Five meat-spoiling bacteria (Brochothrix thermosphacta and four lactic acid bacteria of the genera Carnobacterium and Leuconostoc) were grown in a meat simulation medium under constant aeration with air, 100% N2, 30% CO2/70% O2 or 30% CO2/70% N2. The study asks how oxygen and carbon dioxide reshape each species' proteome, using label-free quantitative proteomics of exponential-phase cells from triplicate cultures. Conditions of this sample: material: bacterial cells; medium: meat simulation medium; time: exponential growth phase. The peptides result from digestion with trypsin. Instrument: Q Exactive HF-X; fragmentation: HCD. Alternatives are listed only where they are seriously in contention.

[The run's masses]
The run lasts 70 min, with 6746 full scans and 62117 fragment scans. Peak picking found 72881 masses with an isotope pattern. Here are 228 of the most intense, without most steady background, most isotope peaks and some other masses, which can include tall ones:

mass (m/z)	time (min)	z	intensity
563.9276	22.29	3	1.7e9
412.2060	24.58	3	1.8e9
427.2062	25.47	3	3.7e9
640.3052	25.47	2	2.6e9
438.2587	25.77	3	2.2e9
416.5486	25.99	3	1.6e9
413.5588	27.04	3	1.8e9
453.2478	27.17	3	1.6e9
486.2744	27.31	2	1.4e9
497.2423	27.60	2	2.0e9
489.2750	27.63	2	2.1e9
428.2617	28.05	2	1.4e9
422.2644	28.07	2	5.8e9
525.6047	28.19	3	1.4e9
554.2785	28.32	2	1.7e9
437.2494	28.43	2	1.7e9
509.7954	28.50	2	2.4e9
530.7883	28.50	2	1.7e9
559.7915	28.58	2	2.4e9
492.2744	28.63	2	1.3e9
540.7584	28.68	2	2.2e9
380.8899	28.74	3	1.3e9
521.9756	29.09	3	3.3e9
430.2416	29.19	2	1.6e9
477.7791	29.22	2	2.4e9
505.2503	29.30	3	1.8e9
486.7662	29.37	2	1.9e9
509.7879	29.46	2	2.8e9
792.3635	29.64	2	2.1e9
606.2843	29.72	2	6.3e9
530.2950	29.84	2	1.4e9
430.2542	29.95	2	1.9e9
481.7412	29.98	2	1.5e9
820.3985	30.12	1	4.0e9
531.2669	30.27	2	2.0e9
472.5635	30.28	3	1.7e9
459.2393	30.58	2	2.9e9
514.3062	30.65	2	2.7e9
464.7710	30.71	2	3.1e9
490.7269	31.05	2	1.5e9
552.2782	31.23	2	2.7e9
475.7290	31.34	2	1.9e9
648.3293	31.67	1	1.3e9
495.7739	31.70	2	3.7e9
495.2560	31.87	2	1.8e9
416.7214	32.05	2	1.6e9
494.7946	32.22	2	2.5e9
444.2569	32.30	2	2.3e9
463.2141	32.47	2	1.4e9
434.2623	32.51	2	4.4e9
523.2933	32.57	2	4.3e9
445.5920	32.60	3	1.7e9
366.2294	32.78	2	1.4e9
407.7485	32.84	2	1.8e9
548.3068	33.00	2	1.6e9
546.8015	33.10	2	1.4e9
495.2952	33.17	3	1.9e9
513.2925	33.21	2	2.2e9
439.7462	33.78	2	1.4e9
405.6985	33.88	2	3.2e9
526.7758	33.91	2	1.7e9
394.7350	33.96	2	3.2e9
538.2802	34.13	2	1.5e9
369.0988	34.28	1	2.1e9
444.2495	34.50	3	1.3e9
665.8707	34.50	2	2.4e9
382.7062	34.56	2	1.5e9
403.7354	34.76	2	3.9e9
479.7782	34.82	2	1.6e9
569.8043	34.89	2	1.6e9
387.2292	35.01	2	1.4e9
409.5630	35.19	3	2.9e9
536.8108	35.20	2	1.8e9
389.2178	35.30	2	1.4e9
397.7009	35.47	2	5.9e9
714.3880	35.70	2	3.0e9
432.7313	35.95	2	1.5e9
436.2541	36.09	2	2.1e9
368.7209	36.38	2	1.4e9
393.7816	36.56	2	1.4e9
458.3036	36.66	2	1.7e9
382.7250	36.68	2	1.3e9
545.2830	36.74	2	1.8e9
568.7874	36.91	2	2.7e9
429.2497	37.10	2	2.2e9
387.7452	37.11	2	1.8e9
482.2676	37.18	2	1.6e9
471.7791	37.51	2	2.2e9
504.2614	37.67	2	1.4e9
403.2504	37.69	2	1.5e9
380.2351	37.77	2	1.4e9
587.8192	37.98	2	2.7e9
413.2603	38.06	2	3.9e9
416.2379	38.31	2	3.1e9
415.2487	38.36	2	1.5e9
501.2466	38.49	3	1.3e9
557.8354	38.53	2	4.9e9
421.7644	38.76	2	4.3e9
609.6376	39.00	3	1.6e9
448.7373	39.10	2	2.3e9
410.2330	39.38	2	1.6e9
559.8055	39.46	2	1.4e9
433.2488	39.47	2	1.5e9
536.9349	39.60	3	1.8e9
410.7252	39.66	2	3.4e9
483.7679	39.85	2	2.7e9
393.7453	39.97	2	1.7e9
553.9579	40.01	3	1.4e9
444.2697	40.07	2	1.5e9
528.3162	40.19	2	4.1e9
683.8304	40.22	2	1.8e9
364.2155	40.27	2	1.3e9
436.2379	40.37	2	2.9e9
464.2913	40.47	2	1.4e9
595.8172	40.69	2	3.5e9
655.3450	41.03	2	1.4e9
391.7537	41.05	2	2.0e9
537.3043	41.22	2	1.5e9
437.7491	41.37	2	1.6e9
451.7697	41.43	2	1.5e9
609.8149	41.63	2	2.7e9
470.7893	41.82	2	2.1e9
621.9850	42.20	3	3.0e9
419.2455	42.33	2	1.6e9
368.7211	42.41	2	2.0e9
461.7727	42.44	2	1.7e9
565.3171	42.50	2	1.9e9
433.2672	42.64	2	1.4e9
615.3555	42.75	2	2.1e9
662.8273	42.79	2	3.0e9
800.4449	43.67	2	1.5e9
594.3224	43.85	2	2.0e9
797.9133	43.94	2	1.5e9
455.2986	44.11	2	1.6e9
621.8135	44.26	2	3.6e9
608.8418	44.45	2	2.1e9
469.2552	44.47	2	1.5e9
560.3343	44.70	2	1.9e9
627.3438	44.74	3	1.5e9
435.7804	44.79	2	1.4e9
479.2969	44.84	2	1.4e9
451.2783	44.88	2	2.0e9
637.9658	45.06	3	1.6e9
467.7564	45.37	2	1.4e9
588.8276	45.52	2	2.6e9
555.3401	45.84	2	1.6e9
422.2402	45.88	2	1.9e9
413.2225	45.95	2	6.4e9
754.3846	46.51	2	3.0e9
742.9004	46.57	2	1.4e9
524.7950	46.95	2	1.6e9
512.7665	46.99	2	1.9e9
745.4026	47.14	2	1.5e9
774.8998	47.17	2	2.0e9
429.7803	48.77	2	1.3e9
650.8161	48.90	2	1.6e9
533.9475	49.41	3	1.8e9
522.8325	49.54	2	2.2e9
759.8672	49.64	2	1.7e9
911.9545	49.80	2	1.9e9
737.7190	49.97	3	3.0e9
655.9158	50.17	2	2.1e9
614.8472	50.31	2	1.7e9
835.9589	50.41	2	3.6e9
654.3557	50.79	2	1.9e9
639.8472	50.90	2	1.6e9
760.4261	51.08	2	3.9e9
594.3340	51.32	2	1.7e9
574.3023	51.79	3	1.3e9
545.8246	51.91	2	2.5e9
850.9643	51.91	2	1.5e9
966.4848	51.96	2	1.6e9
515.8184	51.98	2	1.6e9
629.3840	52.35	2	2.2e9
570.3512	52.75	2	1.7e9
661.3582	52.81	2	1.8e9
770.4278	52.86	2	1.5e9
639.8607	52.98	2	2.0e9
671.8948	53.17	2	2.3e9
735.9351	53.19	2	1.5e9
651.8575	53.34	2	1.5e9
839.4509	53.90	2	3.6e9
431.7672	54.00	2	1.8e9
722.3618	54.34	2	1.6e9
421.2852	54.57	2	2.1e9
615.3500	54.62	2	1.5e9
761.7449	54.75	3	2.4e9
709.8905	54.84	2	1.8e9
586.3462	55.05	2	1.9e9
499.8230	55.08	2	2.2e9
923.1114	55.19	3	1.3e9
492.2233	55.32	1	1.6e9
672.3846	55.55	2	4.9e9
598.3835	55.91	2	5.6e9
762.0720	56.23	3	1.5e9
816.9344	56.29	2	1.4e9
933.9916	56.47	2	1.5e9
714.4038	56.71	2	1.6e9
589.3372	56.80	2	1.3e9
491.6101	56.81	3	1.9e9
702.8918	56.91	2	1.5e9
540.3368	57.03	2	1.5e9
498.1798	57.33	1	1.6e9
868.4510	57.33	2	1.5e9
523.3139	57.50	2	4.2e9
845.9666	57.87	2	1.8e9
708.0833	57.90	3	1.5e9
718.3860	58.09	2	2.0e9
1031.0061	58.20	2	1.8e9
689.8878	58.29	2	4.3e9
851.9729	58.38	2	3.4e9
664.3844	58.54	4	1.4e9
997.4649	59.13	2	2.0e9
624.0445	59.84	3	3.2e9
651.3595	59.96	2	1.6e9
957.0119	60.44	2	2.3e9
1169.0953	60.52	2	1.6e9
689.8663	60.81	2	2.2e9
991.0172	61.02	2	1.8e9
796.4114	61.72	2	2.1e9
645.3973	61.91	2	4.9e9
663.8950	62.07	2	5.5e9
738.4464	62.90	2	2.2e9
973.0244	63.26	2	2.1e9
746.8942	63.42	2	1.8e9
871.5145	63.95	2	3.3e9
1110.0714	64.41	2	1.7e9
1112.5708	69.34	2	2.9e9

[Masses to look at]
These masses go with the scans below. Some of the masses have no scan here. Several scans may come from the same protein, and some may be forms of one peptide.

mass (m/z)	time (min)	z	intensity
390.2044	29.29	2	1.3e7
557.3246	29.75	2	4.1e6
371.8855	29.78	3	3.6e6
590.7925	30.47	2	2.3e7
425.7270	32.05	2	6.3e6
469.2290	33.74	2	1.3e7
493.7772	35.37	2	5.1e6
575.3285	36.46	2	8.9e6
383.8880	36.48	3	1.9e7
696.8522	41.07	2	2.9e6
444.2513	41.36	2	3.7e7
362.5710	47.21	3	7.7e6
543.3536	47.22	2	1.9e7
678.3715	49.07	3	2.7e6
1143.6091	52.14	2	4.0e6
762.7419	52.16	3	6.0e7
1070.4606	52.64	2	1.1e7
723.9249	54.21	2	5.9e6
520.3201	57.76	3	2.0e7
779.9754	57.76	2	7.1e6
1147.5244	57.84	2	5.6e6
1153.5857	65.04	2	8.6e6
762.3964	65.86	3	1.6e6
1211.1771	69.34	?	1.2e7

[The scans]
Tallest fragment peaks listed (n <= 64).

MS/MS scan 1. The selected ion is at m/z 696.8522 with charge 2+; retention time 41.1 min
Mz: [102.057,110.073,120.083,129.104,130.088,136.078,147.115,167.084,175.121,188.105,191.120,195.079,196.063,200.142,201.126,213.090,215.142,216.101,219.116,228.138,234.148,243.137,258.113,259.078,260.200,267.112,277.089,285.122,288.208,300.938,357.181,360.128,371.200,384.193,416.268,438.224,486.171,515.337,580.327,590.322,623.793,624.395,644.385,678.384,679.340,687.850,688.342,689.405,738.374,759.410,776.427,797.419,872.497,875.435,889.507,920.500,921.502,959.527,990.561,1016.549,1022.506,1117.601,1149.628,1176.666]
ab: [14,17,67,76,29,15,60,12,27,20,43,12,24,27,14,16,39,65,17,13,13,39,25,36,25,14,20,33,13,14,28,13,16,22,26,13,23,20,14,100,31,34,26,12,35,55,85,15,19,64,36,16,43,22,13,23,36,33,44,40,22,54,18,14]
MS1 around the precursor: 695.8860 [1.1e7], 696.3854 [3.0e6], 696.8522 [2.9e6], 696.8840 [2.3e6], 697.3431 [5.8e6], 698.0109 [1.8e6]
Marked peaks:
* 147.115 = y1
* 260.200 = y2
* 738.374 = y6
* 875.435 = y7
* 438.224 = y7^2
* 1022.506 = y8
* 258.113 = b2
* 371.200 = b3
* 623.793 = b10^2
* 129.104 = y1-H2O
* 130.088 = y1-NH3
* 687.850 = prec-H2O^2
* 688.342 = prec-NH3^2
* 102.057 = immonium E
* 110.073 = immonium H
* 120.083 = immonium F
* 136.078 = immonium Y
Ranking:
1) QEIFHYEEGIK, probability 0.85
Protein: DNA topoisomerase 4 subunit B (parE, A0AAW8RG15)
Apparently also in the isolation window: NTSVTLSVPGSTTK, 2+, precursor 696.38. Ions: b2 216.101, y6 590.322, y8 776.427, y9 889.507, y10 990.561, y12 1176.666

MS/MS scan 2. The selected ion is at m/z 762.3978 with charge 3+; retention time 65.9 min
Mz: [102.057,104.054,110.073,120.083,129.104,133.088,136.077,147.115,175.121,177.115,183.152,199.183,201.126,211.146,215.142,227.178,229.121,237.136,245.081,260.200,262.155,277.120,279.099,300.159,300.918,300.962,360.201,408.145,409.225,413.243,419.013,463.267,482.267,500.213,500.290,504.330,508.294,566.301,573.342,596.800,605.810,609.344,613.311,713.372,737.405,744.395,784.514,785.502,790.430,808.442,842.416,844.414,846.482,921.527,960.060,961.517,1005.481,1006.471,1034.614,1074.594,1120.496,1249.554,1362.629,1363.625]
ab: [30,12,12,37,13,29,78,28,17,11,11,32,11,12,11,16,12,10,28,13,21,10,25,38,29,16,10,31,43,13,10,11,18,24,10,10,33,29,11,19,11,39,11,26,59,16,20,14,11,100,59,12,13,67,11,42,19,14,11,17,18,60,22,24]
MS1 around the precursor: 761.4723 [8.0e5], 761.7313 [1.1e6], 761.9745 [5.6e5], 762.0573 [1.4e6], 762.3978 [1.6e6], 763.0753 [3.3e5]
Marked peaks: no assignments
Ranking: unidentified

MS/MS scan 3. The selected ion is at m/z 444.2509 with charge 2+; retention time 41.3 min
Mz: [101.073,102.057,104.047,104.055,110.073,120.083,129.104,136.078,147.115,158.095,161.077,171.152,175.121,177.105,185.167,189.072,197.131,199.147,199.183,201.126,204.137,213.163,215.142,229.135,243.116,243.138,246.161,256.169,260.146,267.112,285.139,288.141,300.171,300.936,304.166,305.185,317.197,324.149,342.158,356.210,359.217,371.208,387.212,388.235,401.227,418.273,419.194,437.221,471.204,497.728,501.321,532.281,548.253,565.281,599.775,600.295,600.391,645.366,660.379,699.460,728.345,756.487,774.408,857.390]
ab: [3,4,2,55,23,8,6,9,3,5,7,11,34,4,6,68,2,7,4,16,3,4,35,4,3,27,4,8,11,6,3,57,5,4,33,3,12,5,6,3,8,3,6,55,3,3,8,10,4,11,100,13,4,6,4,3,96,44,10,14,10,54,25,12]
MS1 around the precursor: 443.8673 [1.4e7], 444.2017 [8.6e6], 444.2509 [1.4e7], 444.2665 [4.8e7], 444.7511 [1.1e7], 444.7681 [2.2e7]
Marked peaks:
* 175.121 = y1
* 304.166 = y2
* 419.194 = y3
* 532.281 = y4
* 645.366 = y5
* 774.408 = y6
* 243.138 = b2
* 158.095 = y1-NH3
* 215.142 = a2
* 102.057 = immonium E
Ranking:
1) IELIDER, probability 0.99
Protein: DNA topoisomerase 4 subunit B (parE, A0AAW8RG15)
Apparently also in the isolation window: MGVVLAAAR, 2+, precursor 444.27. Ions: b2 189.072, y2 246.161, b3 288.141, y3 317.197, b4 387.212, y4 388.235, y5 501.321, y6 600.391, y7 699.460, y8 756.487

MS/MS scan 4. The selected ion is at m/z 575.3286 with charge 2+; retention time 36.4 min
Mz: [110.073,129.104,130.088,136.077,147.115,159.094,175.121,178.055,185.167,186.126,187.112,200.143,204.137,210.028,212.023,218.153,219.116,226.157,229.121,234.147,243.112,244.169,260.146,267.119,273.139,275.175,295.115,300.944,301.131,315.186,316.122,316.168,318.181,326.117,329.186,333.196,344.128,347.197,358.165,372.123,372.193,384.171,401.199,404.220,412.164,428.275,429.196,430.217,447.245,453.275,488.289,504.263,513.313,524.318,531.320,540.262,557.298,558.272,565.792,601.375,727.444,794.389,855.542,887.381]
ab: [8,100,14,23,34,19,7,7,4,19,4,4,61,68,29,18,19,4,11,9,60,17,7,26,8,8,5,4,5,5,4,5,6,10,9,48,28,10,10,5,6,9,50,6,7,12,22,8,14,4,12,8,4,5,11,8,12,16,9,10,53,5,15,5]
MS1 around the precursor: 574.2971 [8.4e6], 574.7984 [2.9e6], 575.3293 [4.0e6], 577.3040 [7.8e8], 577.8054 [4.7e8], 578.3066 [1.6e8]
Marked peaks:
* 147.115 = y1
* 204.137 = y2
* 275.175 = y3
* 404.220 = y4
* 727.444 = y7
* 855.542 = y8
* 428.275 = y8^2
* 295.115 = b2
* 129.104 = y1-H2O
* 130.088 = y1-NH3
* 186.126 = y2-H2O
* 187.112 = y2-NH3
* 267.119 = a2
* 453.275 = PLIE internal
* 524.318 = PLIEA internal
* 136.077 = immonium Y
Ranking:
1) YMKPLIEAGK, probability 0.99
Protein: DNA topoisomerase 4 subunit B (parE, A0AAW8RG15)

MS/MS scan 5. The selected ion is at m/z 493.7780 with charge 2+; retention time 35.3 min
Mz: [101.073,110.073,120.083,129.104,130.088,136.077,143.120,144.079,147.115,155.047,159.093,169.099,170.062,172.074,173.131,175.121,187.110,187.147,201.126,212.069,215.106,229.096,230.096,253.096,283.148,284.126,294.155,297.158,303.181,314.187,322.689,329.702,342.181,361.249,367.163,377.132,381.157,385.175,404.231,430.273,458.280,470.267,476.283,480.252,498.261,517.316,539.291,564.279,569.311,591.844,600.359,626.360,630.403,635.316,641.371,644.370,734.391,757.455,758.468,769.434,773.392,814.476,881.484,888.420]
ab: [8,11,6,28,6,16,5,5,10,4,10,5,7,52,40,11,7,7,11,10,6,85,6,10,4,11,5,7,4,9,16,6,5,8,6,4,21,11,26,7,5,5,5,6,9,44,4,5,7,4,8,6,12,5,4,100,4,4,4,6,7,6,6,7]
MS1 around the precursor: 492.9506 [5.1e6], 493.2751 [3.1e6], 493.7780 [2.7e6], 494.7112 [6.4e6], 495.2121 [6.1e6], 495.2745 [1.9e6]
Marked peaks:
* 147.115 = y1
* 361.249 = y3
* 476.283 = y4
* 644.370 = y6
* 322.689 = y6^2
* 757.455 = y7
* 814.476 = y8
* 172.074 = b2
* 229.096 = b3
* 342.181 = b4
* 129.104 = y1-H2O
* 130.088 = y1-NH3
* 626.360 = y6-H2O
* 155.047 = b2-NH3
* 212.069 = b3-NH3
* 144.079 = a2
* 314.187 = a4
* 169.099 = PA internal
* 284.126 = PAD internal
* 385.175 = PADT internal
* 498.261 = PADTL internal
Ranking:
1) NGGIPADTLK picked at isotope +1, probability 0.99
Protein: DNA topoisomerase 4 subunit B (parE, A0AAW8RG15)

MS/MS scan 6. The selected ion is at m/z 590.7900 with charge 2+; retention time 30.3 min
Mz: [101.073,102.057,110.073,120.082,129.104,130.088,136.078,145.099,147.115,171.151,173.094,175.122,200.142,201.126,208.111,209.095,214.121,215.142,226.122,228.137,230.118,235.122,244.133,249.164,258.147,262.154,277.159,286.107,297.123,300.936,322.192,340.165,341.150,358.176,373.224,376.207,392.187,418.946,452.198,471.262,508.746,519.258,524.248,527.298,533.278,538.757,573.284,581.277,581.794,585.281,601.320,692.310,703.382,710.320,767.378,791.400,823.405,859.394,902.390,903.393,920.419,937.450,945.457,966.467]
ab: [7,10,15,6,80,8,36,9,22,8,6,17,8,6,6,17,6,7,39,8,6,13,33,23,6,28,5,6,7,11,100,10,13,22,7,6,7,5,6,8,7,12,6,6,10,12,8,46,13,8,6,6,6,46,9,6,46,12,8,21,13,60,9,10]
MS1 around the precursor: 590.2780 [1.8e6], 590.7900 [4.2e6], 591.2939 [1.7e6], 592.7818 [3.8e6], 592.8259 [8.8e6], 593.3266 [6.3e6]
Marked peaks:
* 175.122 = y1
* 322.192 = y2
* 524.248 = y4
* 581.277 = y5
* 710.320 = y6
* 823.405 = y7
* 937.450 = y8
* 533.278 = y9^2
* 244.133 = b2
* 358.176 = b3
* 471.262 = b4
* 859.394 = b8
* 692.310 = y6-H2O
* 920.419 = y8-NH3
* 226.122 = b2-H2O
* 340.165 = b3-H2O
* 341.150 = b3-NH3
* 581.794 = prec-H2O^2
* 200.142 = NL-CO internal
* 228.137 = NL internal
* 102.057 = immonium E
* 120.082 = immonium F
Ranking:
1) DKNLEGSDFR, probability 0.99
Protein: DNA topoisomerase 4 subunit B (parE, A0AAW8RG15)

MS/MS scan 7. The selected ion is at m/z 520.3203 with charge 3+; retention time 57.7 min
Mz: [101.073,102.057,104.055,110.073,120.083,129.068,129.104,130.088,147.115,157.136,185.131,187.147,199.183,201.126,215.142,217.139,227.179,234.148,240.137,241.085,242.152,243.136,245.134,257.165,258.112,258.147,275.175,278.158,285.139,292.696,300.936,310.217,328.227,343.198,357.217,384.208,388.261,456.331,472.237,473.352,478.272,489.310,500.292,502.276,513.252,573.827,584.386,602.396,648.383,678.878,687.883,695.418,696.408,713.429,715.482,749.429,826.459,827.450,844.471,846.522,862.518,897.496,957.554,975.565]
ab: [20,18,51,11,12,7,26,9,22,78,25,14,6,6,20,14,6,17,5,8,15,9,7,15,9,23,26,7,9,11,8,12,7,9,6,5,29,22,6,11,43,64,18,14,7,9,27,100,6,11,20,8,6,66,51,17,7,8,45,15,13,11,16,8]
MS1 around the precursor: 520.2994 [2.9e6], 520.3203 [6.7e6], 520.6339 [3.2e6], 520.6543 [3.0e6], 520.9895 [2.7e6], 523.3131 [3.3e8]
Marked peaks:
* 147.115 = y1
* 275.175 = y2
* 388.261 = y3
* 489.310 = y4
* 602.396 = y5
* 715.482 = y6
* 846.522 = y7
* 975.565 = y8
* 584.386 = b5
* 292.696 = b5^2
* 713.429 = b6
* 357.217 = b6^2
* 844.471 = b7
* 957.554 = b8
* 129.104 = y1-H2O
* 130.088 = y1-NH3
* 257.165 = y2-H2O
* 258.147 = y2-NH3
* 695.418 = b6-H2O
* 696.408 = b6-NH3
* 826.459 = b7-H2O
* 827.450 = b7-NH3
* 187.147 = LT-CO internal
* 199.183 = IL-CO internal
* 215.142 = LT internal
* 217.139 = MI-CO internal
* 227.179 = IL internal
* 242.152 = IQ internal
* 245.134 = MI internal
* 258.112 = QE internal
* 310.217 = LTI-H2O internal
* 328.227 = LTI internal
* 101.073 = immonium Q
* 102.057 = immonium E
* 104.055 = immonium M
Ranking:
1) KLTIQEMILTLQK, probability 0.99
Protein: Glycine--tRNA ligase alpha subunit (glyQ, A0A2R7ZZY6)
Apparently also in the isolation window: ALEVFHLTGIPFSK, 3+, precursor 520.30. Ions: b2 185.131, y2 234.148, y4 478.272, y6 648.383, y7 749.429, y8 862.518

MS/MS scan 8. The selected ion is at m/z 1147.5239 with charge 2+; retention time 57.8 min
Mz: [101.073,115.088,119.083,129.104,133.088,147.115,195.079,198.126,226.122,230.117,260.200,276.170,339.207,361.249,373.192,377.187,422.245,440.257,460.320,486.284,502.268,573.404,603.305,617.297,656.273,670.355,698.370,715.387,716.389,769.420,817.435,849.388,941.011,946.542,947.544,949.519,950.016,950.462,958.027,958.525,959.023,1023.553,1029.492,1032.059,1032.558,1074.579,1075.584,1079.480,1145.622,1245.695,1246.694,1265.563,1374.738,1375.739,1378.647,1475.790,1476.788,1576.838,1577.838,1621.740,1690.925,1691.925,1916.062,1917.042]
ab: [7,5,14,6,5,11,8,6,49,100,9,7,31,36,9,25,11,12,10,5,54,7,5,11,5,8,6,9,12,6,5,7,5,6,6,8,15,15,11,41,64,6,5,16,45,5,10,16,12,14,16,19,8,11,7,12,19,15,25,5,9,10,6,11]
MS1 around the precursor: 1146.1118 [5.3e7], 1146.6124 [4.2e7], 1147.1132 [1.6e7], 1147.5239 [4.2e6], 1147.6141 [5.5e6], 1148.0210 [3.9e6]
Marked peaks:
* 276.170 = y2
* 502.268 = y4
* 617.297 = y5
* 849.388 = y7
* 1079.480 = y9
* 1265.563 = y10
* 1378.647 = y11
* 1621.740 = y13
* 656.273 = b7-NH3
* 101.073 = immonium Q
Ranking:
1) GLGEMNADQLWETTMDPETR, probability 0.90
Protein: DNA topoisomerase 4 subunit B (parE, A0AAW8RG15)

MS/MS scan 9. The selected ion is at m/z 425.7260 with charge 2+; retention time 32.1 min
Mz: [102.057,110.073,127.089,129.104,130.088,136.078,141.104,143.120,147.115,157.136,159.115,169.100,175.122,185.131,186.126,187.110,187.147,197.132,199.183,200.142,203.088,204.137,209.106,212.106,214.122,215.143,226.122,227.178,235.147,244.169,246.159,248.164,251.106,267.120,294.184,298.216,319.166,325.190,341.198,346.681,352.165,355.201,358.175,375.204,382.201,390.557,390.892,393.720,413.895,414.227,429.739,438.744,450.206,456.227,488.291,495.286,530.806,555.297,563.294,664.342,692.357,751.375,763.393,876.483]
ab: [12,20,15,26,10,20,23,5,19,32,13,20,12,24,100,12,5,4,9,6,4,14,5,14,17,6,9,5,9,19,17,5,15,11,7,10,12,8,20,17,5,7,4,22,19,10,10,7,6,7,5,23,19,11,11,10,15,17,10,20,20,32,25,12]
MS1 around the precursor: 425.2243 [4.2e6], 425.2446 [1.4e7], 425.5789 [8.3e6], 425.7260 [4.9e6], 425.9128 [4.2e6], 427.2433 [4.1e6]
Marked peaks:
* 147.115 = y1
* 319.166 = y3
* 450.206 = y4
* 563.294 = y5
* 664.342 = y6
* 751.375 = y7
* 187.110 = b2
* 129.104 = y1-H2O
* 130.088 = y1-NH3
* 169.100 = b2-H2O
* 159.115 = a2
Ranking:
1) VSTLMGDK, probability 0.99
Protein: DNA topoisomerase 4 subunit B (parE, A0AAW8RG15)
Apparently also in the isolation window: NVAIIAHVDHGK, 3+, precursor 425.24. Ions: y2 204.137, b2 214.122, y3 341.198, y4 456.227, y5 555.297, y6 692.357, y7 763.393, y8 876.483

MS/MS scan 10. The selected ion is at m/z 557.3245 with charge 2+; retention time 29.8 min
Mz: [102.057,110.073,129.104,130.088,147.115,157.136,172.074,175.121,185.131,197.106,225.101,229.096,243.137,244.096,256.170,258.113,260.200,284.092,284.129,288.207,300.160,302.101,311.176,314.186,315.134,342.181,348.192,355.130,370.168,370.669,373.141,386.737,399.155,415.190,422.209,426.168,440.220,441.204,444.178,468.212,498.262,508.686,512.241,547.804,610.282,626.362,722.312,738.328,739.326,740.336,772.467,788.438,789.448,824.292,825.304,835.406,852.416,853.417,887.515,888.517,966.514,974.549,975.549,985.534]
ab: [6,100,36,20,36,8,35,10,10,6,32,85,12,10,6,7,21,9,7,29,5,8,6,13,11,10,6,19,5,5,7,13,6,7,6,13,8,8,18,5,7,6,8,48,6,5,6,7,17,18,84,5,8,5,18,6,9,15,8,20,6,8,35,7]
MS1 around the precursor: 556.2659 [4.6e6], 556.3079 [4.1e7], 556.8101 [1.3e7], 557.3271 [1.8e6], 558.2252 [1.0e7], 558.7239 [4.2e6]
Marked peaks:
* 147.115 = y1
* 772.467 = y7
* 386.737 = y7^2
* 172.074 = b2
* 229.096 = b3
* 342.181 = b4
* 129.104 = y1-H2O
* 130.088 = y1-NH3
* 422.209 = b5-NH3
* 314.186 = a4
* 284.129 = PAD internal
* 498.262 = PADTL internal
* 626.362 = PADTLK internal
Ranking:
1) NGGIPADTLKK, probability 0.90
Protein: DNA topoisomerase 4 subunit B (parE, A0AAW8RG15)

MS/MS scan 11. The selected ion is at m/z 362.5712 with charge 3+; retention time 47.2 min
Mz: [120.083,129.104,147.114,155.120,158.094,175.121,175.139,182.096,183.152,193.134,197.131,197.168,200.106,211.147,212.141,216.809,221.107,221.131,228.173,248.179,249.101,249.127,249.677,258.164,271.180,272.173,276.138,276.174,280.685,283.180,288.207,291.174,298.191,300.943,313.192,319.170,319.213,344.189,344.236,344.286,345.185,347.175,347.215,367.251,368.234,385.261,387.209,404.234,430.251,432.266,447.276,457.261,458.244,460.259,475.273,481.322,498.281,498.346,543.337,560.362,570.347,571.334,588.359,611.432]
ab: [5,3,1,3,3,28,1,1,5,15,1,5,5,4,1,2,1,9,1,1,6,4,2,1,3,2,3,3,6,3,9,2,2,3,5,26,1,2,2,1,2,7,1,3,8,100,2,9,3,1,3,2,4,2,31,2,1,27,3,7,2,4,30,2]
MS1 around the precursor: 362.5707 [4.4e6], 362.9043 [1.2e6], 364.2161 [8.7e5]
Marked peaks:
* 175.121 = y1
* 288.207 = y2
* 385.261 = y3
* 193.134 = y3^2
* 498.346 = y4
* 249.677 = y4^2
* 611.432 = y5
* 276.174 = b2
* 404.234 = b3
* 475.273 = b4
* 588.359 = b5
* 158.094 = y1-NH3
* 271.180 = y2-NH3
* 367.251 = y3-H2O
* 368.234 = y3-NH3
* 481.322 = y4-NH3
* 258.164 = b2-H2O
* 387.209 = b3-NH3
* 457.261 = b4-H2O
* 458.244 = b4-NH3
* 570.347 = b5-H2O
* 571.334 = b5-NH3
* 248.179 = a2
* 447.276 = a4
* 560.362 = a5
* 183.152 = LP-CO internal
* 200.106 = QA internal
* 211.147 = LP internal
* 276.138 = FQ internal
* 313.192 = QAI internal
* 347.175 = FQA internal
* 460.259 = FQAI internal
* 120.083 = immonium F
Ranking:
1) KFQAILPLR, probability 0.99
Protein: DNA topoisomerase 4 subunit B (parE, A0AAW8RG15)

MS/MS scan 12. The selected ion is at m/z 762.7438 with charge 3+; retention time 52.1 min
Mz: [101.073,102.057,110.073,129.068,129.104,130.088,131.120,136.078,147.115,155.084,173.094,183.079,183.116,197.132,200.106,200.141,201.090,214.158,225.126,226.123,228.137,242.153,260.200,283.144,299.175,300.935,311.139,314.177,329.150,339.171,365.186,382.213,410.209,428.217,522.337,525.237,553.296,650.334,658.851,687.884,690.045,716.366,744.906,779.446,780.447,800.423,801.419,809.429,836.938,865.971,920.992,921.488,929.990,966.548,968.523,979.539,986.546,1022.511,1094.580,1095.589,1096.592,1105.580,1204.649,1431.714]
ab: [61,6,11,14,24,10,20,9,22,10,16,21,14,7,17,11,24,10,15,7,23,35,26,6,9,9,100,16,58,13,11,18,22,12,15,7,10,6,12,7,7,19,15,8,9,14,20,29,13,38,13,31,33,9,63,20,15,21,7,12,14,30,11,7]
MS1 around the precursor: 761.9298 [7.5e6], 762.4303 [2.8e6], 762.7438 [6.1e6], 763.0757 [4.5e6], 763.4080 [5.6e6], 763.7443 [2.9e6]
Marked peaks:
* 147.115 = y1
* 260.200 = y2
* 522.337 = y4
* 800.423 = y6
* 968.523 = y8
* 1105.580 = y9
* 553.296 = y9^2
* 1204.649 = y10
* 687.884 = y12^2
* 744.906 = y13^2
* 809.429 = y14^2
* 865.971 = y15^2
* 979.539 = y17^2
* 201.090 = b2
* 329.150 = b3
* 428.217 = b4
* 129.104 = y1-H2O
* 130.088 = y1-NH3
* 920.992 = y16-H2O^2
* 921.488 = y16-NH3^2
* 183.079 = b2-H2O
* 311.139 = b3-H2O
* 410.209 = b4-H2O
* 102.057 = a1
* 173.094 = a2
* 200.106 = AQ internal
* 200.141 = QV-CO internal
* 214.158 = QI-CO internal
* 228.137 = QV internal
* 242.153 = QI internal
* 299.175 = AQV internal
* 101.073 = immonium Q
* 110.073 = immonium H
* 136.078 = immonium Y
Ranking:
1) EAQVQIENGLVHPAYDYVLK, probability 0.99
Protein: Glycine--tRNA ligase alpha subunit (glyQ, A0A2R7ZZY6)

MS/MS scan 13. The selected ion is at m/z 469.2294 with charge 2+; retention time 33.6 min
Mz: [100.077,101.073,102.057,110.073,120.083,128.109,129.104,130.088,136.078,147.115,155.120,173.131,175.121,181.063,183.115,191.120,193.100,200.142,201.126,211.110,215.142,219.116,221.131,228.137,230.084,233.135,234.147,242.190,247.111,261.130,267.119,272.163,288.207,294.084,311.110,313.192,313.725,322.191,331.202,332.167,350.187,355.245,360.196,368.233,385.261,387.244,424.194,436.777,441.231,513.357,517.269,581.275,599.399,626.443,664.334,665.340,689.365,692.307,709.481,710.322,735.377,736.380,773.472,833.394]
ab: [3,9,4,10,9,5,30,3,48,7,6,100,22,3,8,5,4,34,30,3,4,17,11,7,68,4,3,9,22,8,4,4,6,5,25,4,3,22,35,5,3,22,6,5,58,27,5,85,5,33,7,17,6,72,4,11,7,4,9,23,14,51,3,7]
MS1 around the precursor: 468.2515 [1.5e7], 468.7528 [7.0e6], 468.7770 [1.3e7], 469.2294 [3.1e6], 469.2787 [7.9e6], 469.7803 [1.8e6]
Against scan 6, the neutral mass is about 243.12 Da lighter. Shared peaks include that scan's y1, y2, y5 and y6. Shifted by that mass: that scan's b4 to 228.137 (b2 here).
Marked peaks:
* 175.121 = y1
* 322.191 = y2
* 581.275 = y5
* 710.322 = y6
* 228.137 = b2
* 692.307 = y6-H2O
* 211.110 = b2-NH3
* 200.142 = a2
* 102.057 = immonium E
* 120.083 = immonium F
Ranking:
1) NLEGSDFR, probability 0.90
Protein: DNA topoisomerase 4 subunit B (parE, A0AAW8RG15)
Apparently also in the isolation window: TVAFGEPSK, 2+, precursor 468.25. Ions: y1 147.115, b2 201.126, y2 234.147, b3 272.163, y3 331.202, y5 517.269, y6 664.334, y7 735.377

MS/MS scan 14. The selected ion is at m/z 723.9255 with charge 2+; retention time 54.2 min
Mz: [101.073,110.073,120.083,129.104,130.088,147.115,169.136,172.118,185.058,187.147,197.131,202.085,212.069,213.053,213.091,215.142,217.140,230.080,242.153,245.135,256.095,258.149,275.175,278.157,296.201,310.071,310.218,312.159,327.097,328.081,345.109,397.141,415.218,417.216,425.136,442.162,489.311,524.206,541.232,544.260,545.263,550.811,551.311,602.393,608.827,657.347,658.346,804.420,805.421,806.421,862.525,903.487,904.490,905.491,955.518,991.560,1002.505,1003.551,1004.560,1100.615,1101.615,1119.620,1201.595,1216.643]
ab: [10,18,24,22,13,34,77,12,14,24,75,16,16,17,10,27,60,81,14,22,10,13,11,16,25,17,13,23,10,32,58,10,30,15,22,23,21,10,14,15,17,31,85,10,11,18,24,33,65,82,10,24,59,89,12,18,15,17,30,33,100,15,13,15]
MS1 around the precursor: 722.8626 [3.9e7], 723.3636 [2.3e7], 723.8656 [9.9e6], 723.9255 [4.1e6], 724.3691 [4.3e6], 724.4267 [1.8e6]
Compared with scan 7, the neutral mass is about 112.10 Da lighter. Shared peaks include scan 7's y1, y2, y4 and y5.
Marked peaks:
* 147.115 = y1
* 275.175 = y2
* 489.311 = y4
* 602.393 = y5
* 862.525 = y7
* 991.560 = y8
* 1119.620 = y9
* 215.142 = b2
* 129.104 = y1-H2O
* 130.088 = y1-NH3
* 258.149 = y2-NH3
* 1101.615 = y9-H2O
* 551.311 = y9-H2O^2
* 197.131 = b2-H2O
* 310.218 = b3-H2O
* 187.147 = a2
* 101.073 = immonium Q
Ranking:
1) LTIQEM(+15.99)ILTLQK, probability 0.99
Protein: Glycine--tRNA ligase alpha subunit (glyQ, A0A2R7ZZY6)
Apparently also in the isolation window: DNDPVVFLEHMK, 2+, precursor 722.36. Ions: b2 230.080, y2 278.157, b3 345.109, y3 415.218, b4 442.162, b5 541.232, y4 544.260, y5 657.347, y6 804.420, y7 903.487

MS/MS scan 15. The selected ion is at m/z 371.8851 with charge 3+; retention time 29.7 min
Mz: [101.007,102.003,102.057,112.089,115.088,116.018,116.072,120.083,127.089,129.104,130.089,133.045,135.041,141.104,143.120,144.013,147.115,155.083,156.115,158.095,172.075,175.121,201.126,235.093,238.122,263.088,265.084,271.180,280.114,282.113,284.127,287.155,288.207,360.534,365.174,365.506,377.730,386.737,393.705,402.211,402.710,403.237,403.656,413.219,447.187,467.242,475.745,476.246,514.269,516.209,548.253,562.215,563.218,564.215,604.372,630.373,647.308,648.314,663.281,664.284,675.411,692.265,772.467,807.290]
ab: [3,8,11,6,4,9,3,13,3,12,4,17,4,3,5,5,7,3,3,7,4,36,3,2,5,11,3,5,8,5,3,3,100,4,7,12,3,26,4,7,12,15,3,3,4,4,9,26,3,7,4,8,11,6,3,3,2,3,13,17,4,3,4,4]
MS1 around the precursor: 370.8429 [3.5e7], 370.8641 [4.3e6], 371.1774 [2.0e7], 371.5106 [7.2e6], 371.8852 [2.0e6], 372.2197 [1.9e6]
Same neutral mass as scan 10, in a different charge state and at about the same time. Recurring here: that scan's b2, y1, y7 and y7^2.
Marked peaks:
* 147.115 = y1
* 604.372 = y5
* 675.411 = y6
* 772.467 = y7
* 386.737 = y7^2
* 172.075 = b2
* 129.104 = y1-H2O
* 130.089 = y1-NH3
* 377.730 = y7-H2O^2
Ranking:
1) NGGIPADTLKK, probability 0.90
Protein: DNA topoisomerase 4 subunit B (parE, A0AAW8RG15)

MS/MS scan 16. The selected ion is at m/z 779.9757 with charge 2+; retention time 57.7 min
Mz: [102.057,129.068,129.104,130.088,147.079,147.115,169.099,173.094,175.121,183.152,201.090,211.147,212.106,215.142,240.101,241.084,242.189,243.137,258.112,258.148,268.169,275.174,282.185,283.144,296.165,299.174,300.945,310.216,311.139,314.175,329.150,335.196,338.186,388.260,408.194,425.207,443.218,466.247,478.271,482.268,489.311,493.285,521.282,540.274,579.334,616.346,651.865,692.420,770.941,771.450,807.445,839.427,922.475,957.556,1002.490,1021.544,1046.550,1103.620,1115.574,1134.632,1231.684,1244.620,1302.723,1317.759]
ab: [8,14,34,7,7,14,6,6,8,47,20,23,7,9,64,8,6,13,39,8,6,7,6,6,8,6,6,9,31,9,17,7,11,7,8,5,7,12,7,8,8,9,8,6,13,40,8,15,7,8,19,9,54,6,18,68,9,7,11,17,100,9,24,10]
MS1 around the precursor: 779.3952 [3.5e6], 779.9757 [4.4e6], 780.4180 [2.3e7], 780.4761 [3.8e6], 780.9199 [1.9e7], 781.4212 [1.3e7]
The same neutral mass and time as scan 7, whose b8, y2, y3 and y4 recur. So this is probably the same peptide, although on its own this scan gives no match.
Marked peaks: no assignments
Ranking: no peptide assigned

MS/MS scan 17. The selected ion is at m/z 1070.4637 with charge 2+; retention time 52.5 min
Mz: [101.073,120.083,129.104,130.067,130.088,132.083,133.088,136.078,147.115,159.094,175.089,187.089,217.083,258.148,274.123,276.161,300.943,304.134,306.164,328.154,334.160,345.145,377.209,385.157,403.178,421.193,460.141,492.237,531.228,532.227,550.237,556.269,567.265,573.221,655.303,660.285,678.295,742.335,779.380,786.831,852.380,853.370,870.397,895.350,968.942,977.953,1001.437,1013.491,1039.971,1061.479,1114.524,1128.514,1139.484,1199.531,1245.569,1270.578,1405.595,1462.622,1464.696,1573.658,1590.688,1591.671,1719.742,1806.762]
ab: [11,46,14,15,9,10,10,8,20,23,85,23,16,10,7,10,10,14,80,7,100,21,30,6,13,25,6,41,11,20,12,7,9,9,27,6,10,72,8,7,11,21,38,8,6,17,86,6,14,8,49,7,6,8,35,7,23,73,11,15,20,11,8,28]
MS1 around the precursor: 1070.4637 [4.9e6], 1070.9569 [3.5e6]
Marked peaks:
* 147.115 = y1
* 276.161 = y2
* 377.209 = y3
* 492.237 = y4
* 655.303 = y5
* 742.335 = y6
* 870.397 = y7
* 1001.437 = y8
* 1114.524 = y9
* 1245.569 = y10
* 1405.595 = y11
* 1462.622 = y12
* 1590.688 = y13
* 1806.762 = y15
* 334.160 = b2
* 421.193 = b3
* 550.237 = b4
* 678.295 = b5
* 895.350 = b7
* 1139.484 = b9
* 129.104 = y1-H2O
* 130.088 = y1-NH3
* 258.148 = y2-H2O
* 852.380 = y7-H2O
* 853.370 = y7-NH3
* 1573.658 = y13-NH3
* 403.178 = b3-H2O
* 532.227 = b4-H2O
* 660.285 = b5-H2O
* 306.164 = a2
* 217.083 = SE internal
* 274.123 = WS internal
* 345.145 = SEQ internal
* 531.228 = WSEQ internal
* 101.073 = immonium Q
* 120.083 = immonium F
* 136.078 = immonium Y
* 159.094 = immonium W
Ranking:
1) FWSEQGC(+57.02)MLMQSYDTEK, probability 0.99
Protein: Glycine--tRNA ligase alpha subunit (glyQ, A0A2R7ZZY6)

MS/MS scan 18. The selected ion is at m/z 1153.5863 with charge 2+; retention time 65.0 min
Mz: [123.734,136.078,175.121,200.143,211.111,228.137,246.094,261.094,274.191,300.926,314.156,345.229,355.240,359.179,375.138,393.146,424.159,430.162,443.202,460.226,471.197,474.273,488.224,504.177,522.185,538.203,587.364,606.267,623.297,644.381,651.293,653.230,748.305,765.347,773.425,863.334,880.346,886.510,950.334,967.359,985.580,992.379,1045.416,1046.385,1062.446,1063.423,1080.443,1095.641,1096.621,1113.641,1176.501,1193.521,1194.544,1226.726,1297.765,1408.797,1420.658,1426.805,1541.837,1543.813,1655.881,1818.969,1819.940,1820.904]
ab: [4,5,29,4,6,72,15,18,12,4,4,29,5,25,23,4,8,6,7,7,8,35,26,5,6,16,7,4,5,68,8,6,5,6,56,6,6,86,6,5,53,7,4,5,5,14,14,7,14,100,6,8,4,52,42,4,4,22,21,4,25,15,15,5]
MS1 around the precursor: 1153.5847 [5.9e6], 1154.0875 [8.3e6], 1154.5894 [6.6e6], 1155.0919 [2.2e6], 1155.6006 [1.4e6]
Marked peaks:
* 175.121 = y1
* 274.191 = y2
* 345.229 = y3
* 474.273 = y4
* 587.364 = y5
* 644.381 = y6
* 773.425 = y7
* 886.510 = y8
* 985.580 = y9
* 1113.641 = y10
* 1226.726 = y11
* 1297.765 = y12
* 1426.805 = y13
* 1541.837 = y14
* 1655.881 = y15
* 228.137 = b2
* 359.179 = b3
* 488.224 = b4
* 651.293 = b5
* 1080.443 = b9
* 1193.521 = b10
* 1420.658 = b12
* 1096.621 = y10-NH3
* 1408.797 = y13-H2O
* 211.111 = b2-NH3
* 471.197 = b4-NH3
* 748.305 = b6-NH3
* 863.334 = b7-NH3
* 992.379 = b8-NH3
* 1063.423 = b9-NH3
* 1176.501 = b10-NH3
* 200.143 = a2
* 460.226 = a4
* 623.297 = a5
* 246.094 = NM internal
* 261.094 = ME internal
* 375.138 = NME internal
* 393.146 = YND internal
* 424.159 = MEY internal
* 430.162 = NDEA internal
* 538.203 = NMEY internal
* 136.078 = immonium Y
Ranking:
1) INMEYNDEAIQVLEGLEAVR, probability 0.99
Protein: DNA topoisomerase 4 subunit B (parE, A0AAW8RG15)

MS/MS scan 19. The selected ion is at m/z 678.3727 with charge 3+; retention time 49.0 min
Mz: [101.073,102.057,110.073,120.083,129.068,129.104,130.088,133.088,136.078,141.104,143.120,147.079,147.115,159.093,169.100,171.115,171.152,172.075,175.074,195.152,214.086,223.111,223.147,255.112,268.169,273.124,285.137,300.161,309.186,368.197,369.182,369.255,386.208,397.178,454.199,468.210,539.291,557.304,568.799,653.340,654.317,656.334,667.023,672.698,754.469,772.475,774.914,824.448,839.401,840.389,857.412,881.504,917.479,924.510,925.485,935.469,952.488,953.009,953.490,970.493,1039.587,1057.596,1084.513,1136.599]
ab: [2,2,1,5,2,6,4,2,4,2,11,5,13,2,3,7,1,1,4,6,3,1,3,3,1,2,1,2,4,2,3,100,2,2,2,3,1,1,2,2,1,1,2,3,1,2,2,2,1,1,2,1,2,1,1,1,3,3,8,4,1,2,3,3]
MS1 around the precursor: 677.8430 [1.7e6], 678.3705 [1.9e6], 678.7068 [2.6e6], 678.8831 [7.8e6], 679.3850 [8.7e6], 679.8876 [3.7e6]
Marked peaks:
* 147.115 = y1
* 924.510 = y8
* 1136.599 = y10
* 568.799 = y10^2
* 774.914 = y13^2
* 824.448 = y14^2
* 172.075 = b2
* 273.124 = b3
* 386.208 = b4
* 129.104 = y1-H2O
* 130.088 = y1-NH3
* 255.112 = b3-H2O
* 368.197 = b4-H2O
* 369.182 = b4-NH3
* 935.469 = b17-NH3^2
* 672.698 = prec-NH3^3
* 102.057 = immonium E
* 110.073 = immonium H
* 120.083 = immonium F
Ranking:
1) NGTIVHFKPDETIFSTVK, probability 0.90
Protein: DNA topoisomerase 4 subunit B (parE, A0AAW8RG15)

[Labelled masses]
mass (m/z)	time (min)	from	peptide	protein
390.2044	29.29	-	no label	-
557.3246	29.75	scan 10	NGGIPADTLKK	parE
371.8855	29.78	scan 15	NGGIPADTLKK	parE
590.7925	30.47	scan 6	DKNLEGSDFR	parE
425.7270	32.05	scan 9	VSTLMGDK	parE
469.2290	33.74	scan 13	NLEGSDFR	parE
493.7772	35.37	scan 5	NGGIPADTLK picked at isotope +1	parE
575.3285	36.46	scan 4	YMKPLIEAGK	parE
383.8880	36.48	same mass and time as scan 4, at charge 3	YMKPLIEAGK	parE
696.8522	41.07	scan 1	QEIFHYEEGIK	parE
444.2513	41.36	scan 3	IELIDER	parE
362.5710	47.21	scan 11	KFQAILPLR	parE
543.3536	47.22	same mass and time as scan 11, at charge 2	KFQAILPLR	parE
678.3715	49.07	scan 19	NGTIVHFKPDETIFSTVK	parE
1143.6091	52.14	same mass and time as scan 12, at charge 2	EAQVQIENGLVHPAYDYVLK	glyQ
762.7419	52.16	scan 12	EAQVQIENGLVHPAYDYVLK	glyQ
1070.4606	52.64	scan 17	FWSEQGC(+57.02)MLMQSYDTEK	glyQ
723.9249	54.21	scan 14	LTIQEM(+15.99)ILTLQK	glyQ
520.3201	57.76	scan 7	KLTIQEMILTLQK	glyQ
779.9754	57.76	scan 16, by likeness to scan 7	KLTIQEMILTLQK	glyQ
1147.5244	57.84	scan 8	GLGEMNADQLWETTMDPETR	parE
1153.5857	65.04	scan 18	INMEYNDEAIQVLEGLEAVR	parE
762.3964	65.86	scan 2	no label	-
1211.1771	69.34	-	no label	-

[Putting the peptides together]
- Scans 1, 3, 4, 5, 6, 8, 9, 10, 11, 13, 15, 18 and 19: 12 peptides of DNA topoisomerase 4 subunit B (parE, A0AAW8RG15). These scans cover residues 5-24, 149-159, 167-184, 206-212, 216-226, 309-318, 445-453, 522-531, 579-598 and 615-622 of its 675 residues.
- Scans 7, 12, 14 and 17: 4 peptides of Glycine--tRNA ligase alpha subunit (glyQ, A0A2R7ZZY6). These scans cover residues 4-33 and 223-242 of its 300 residues.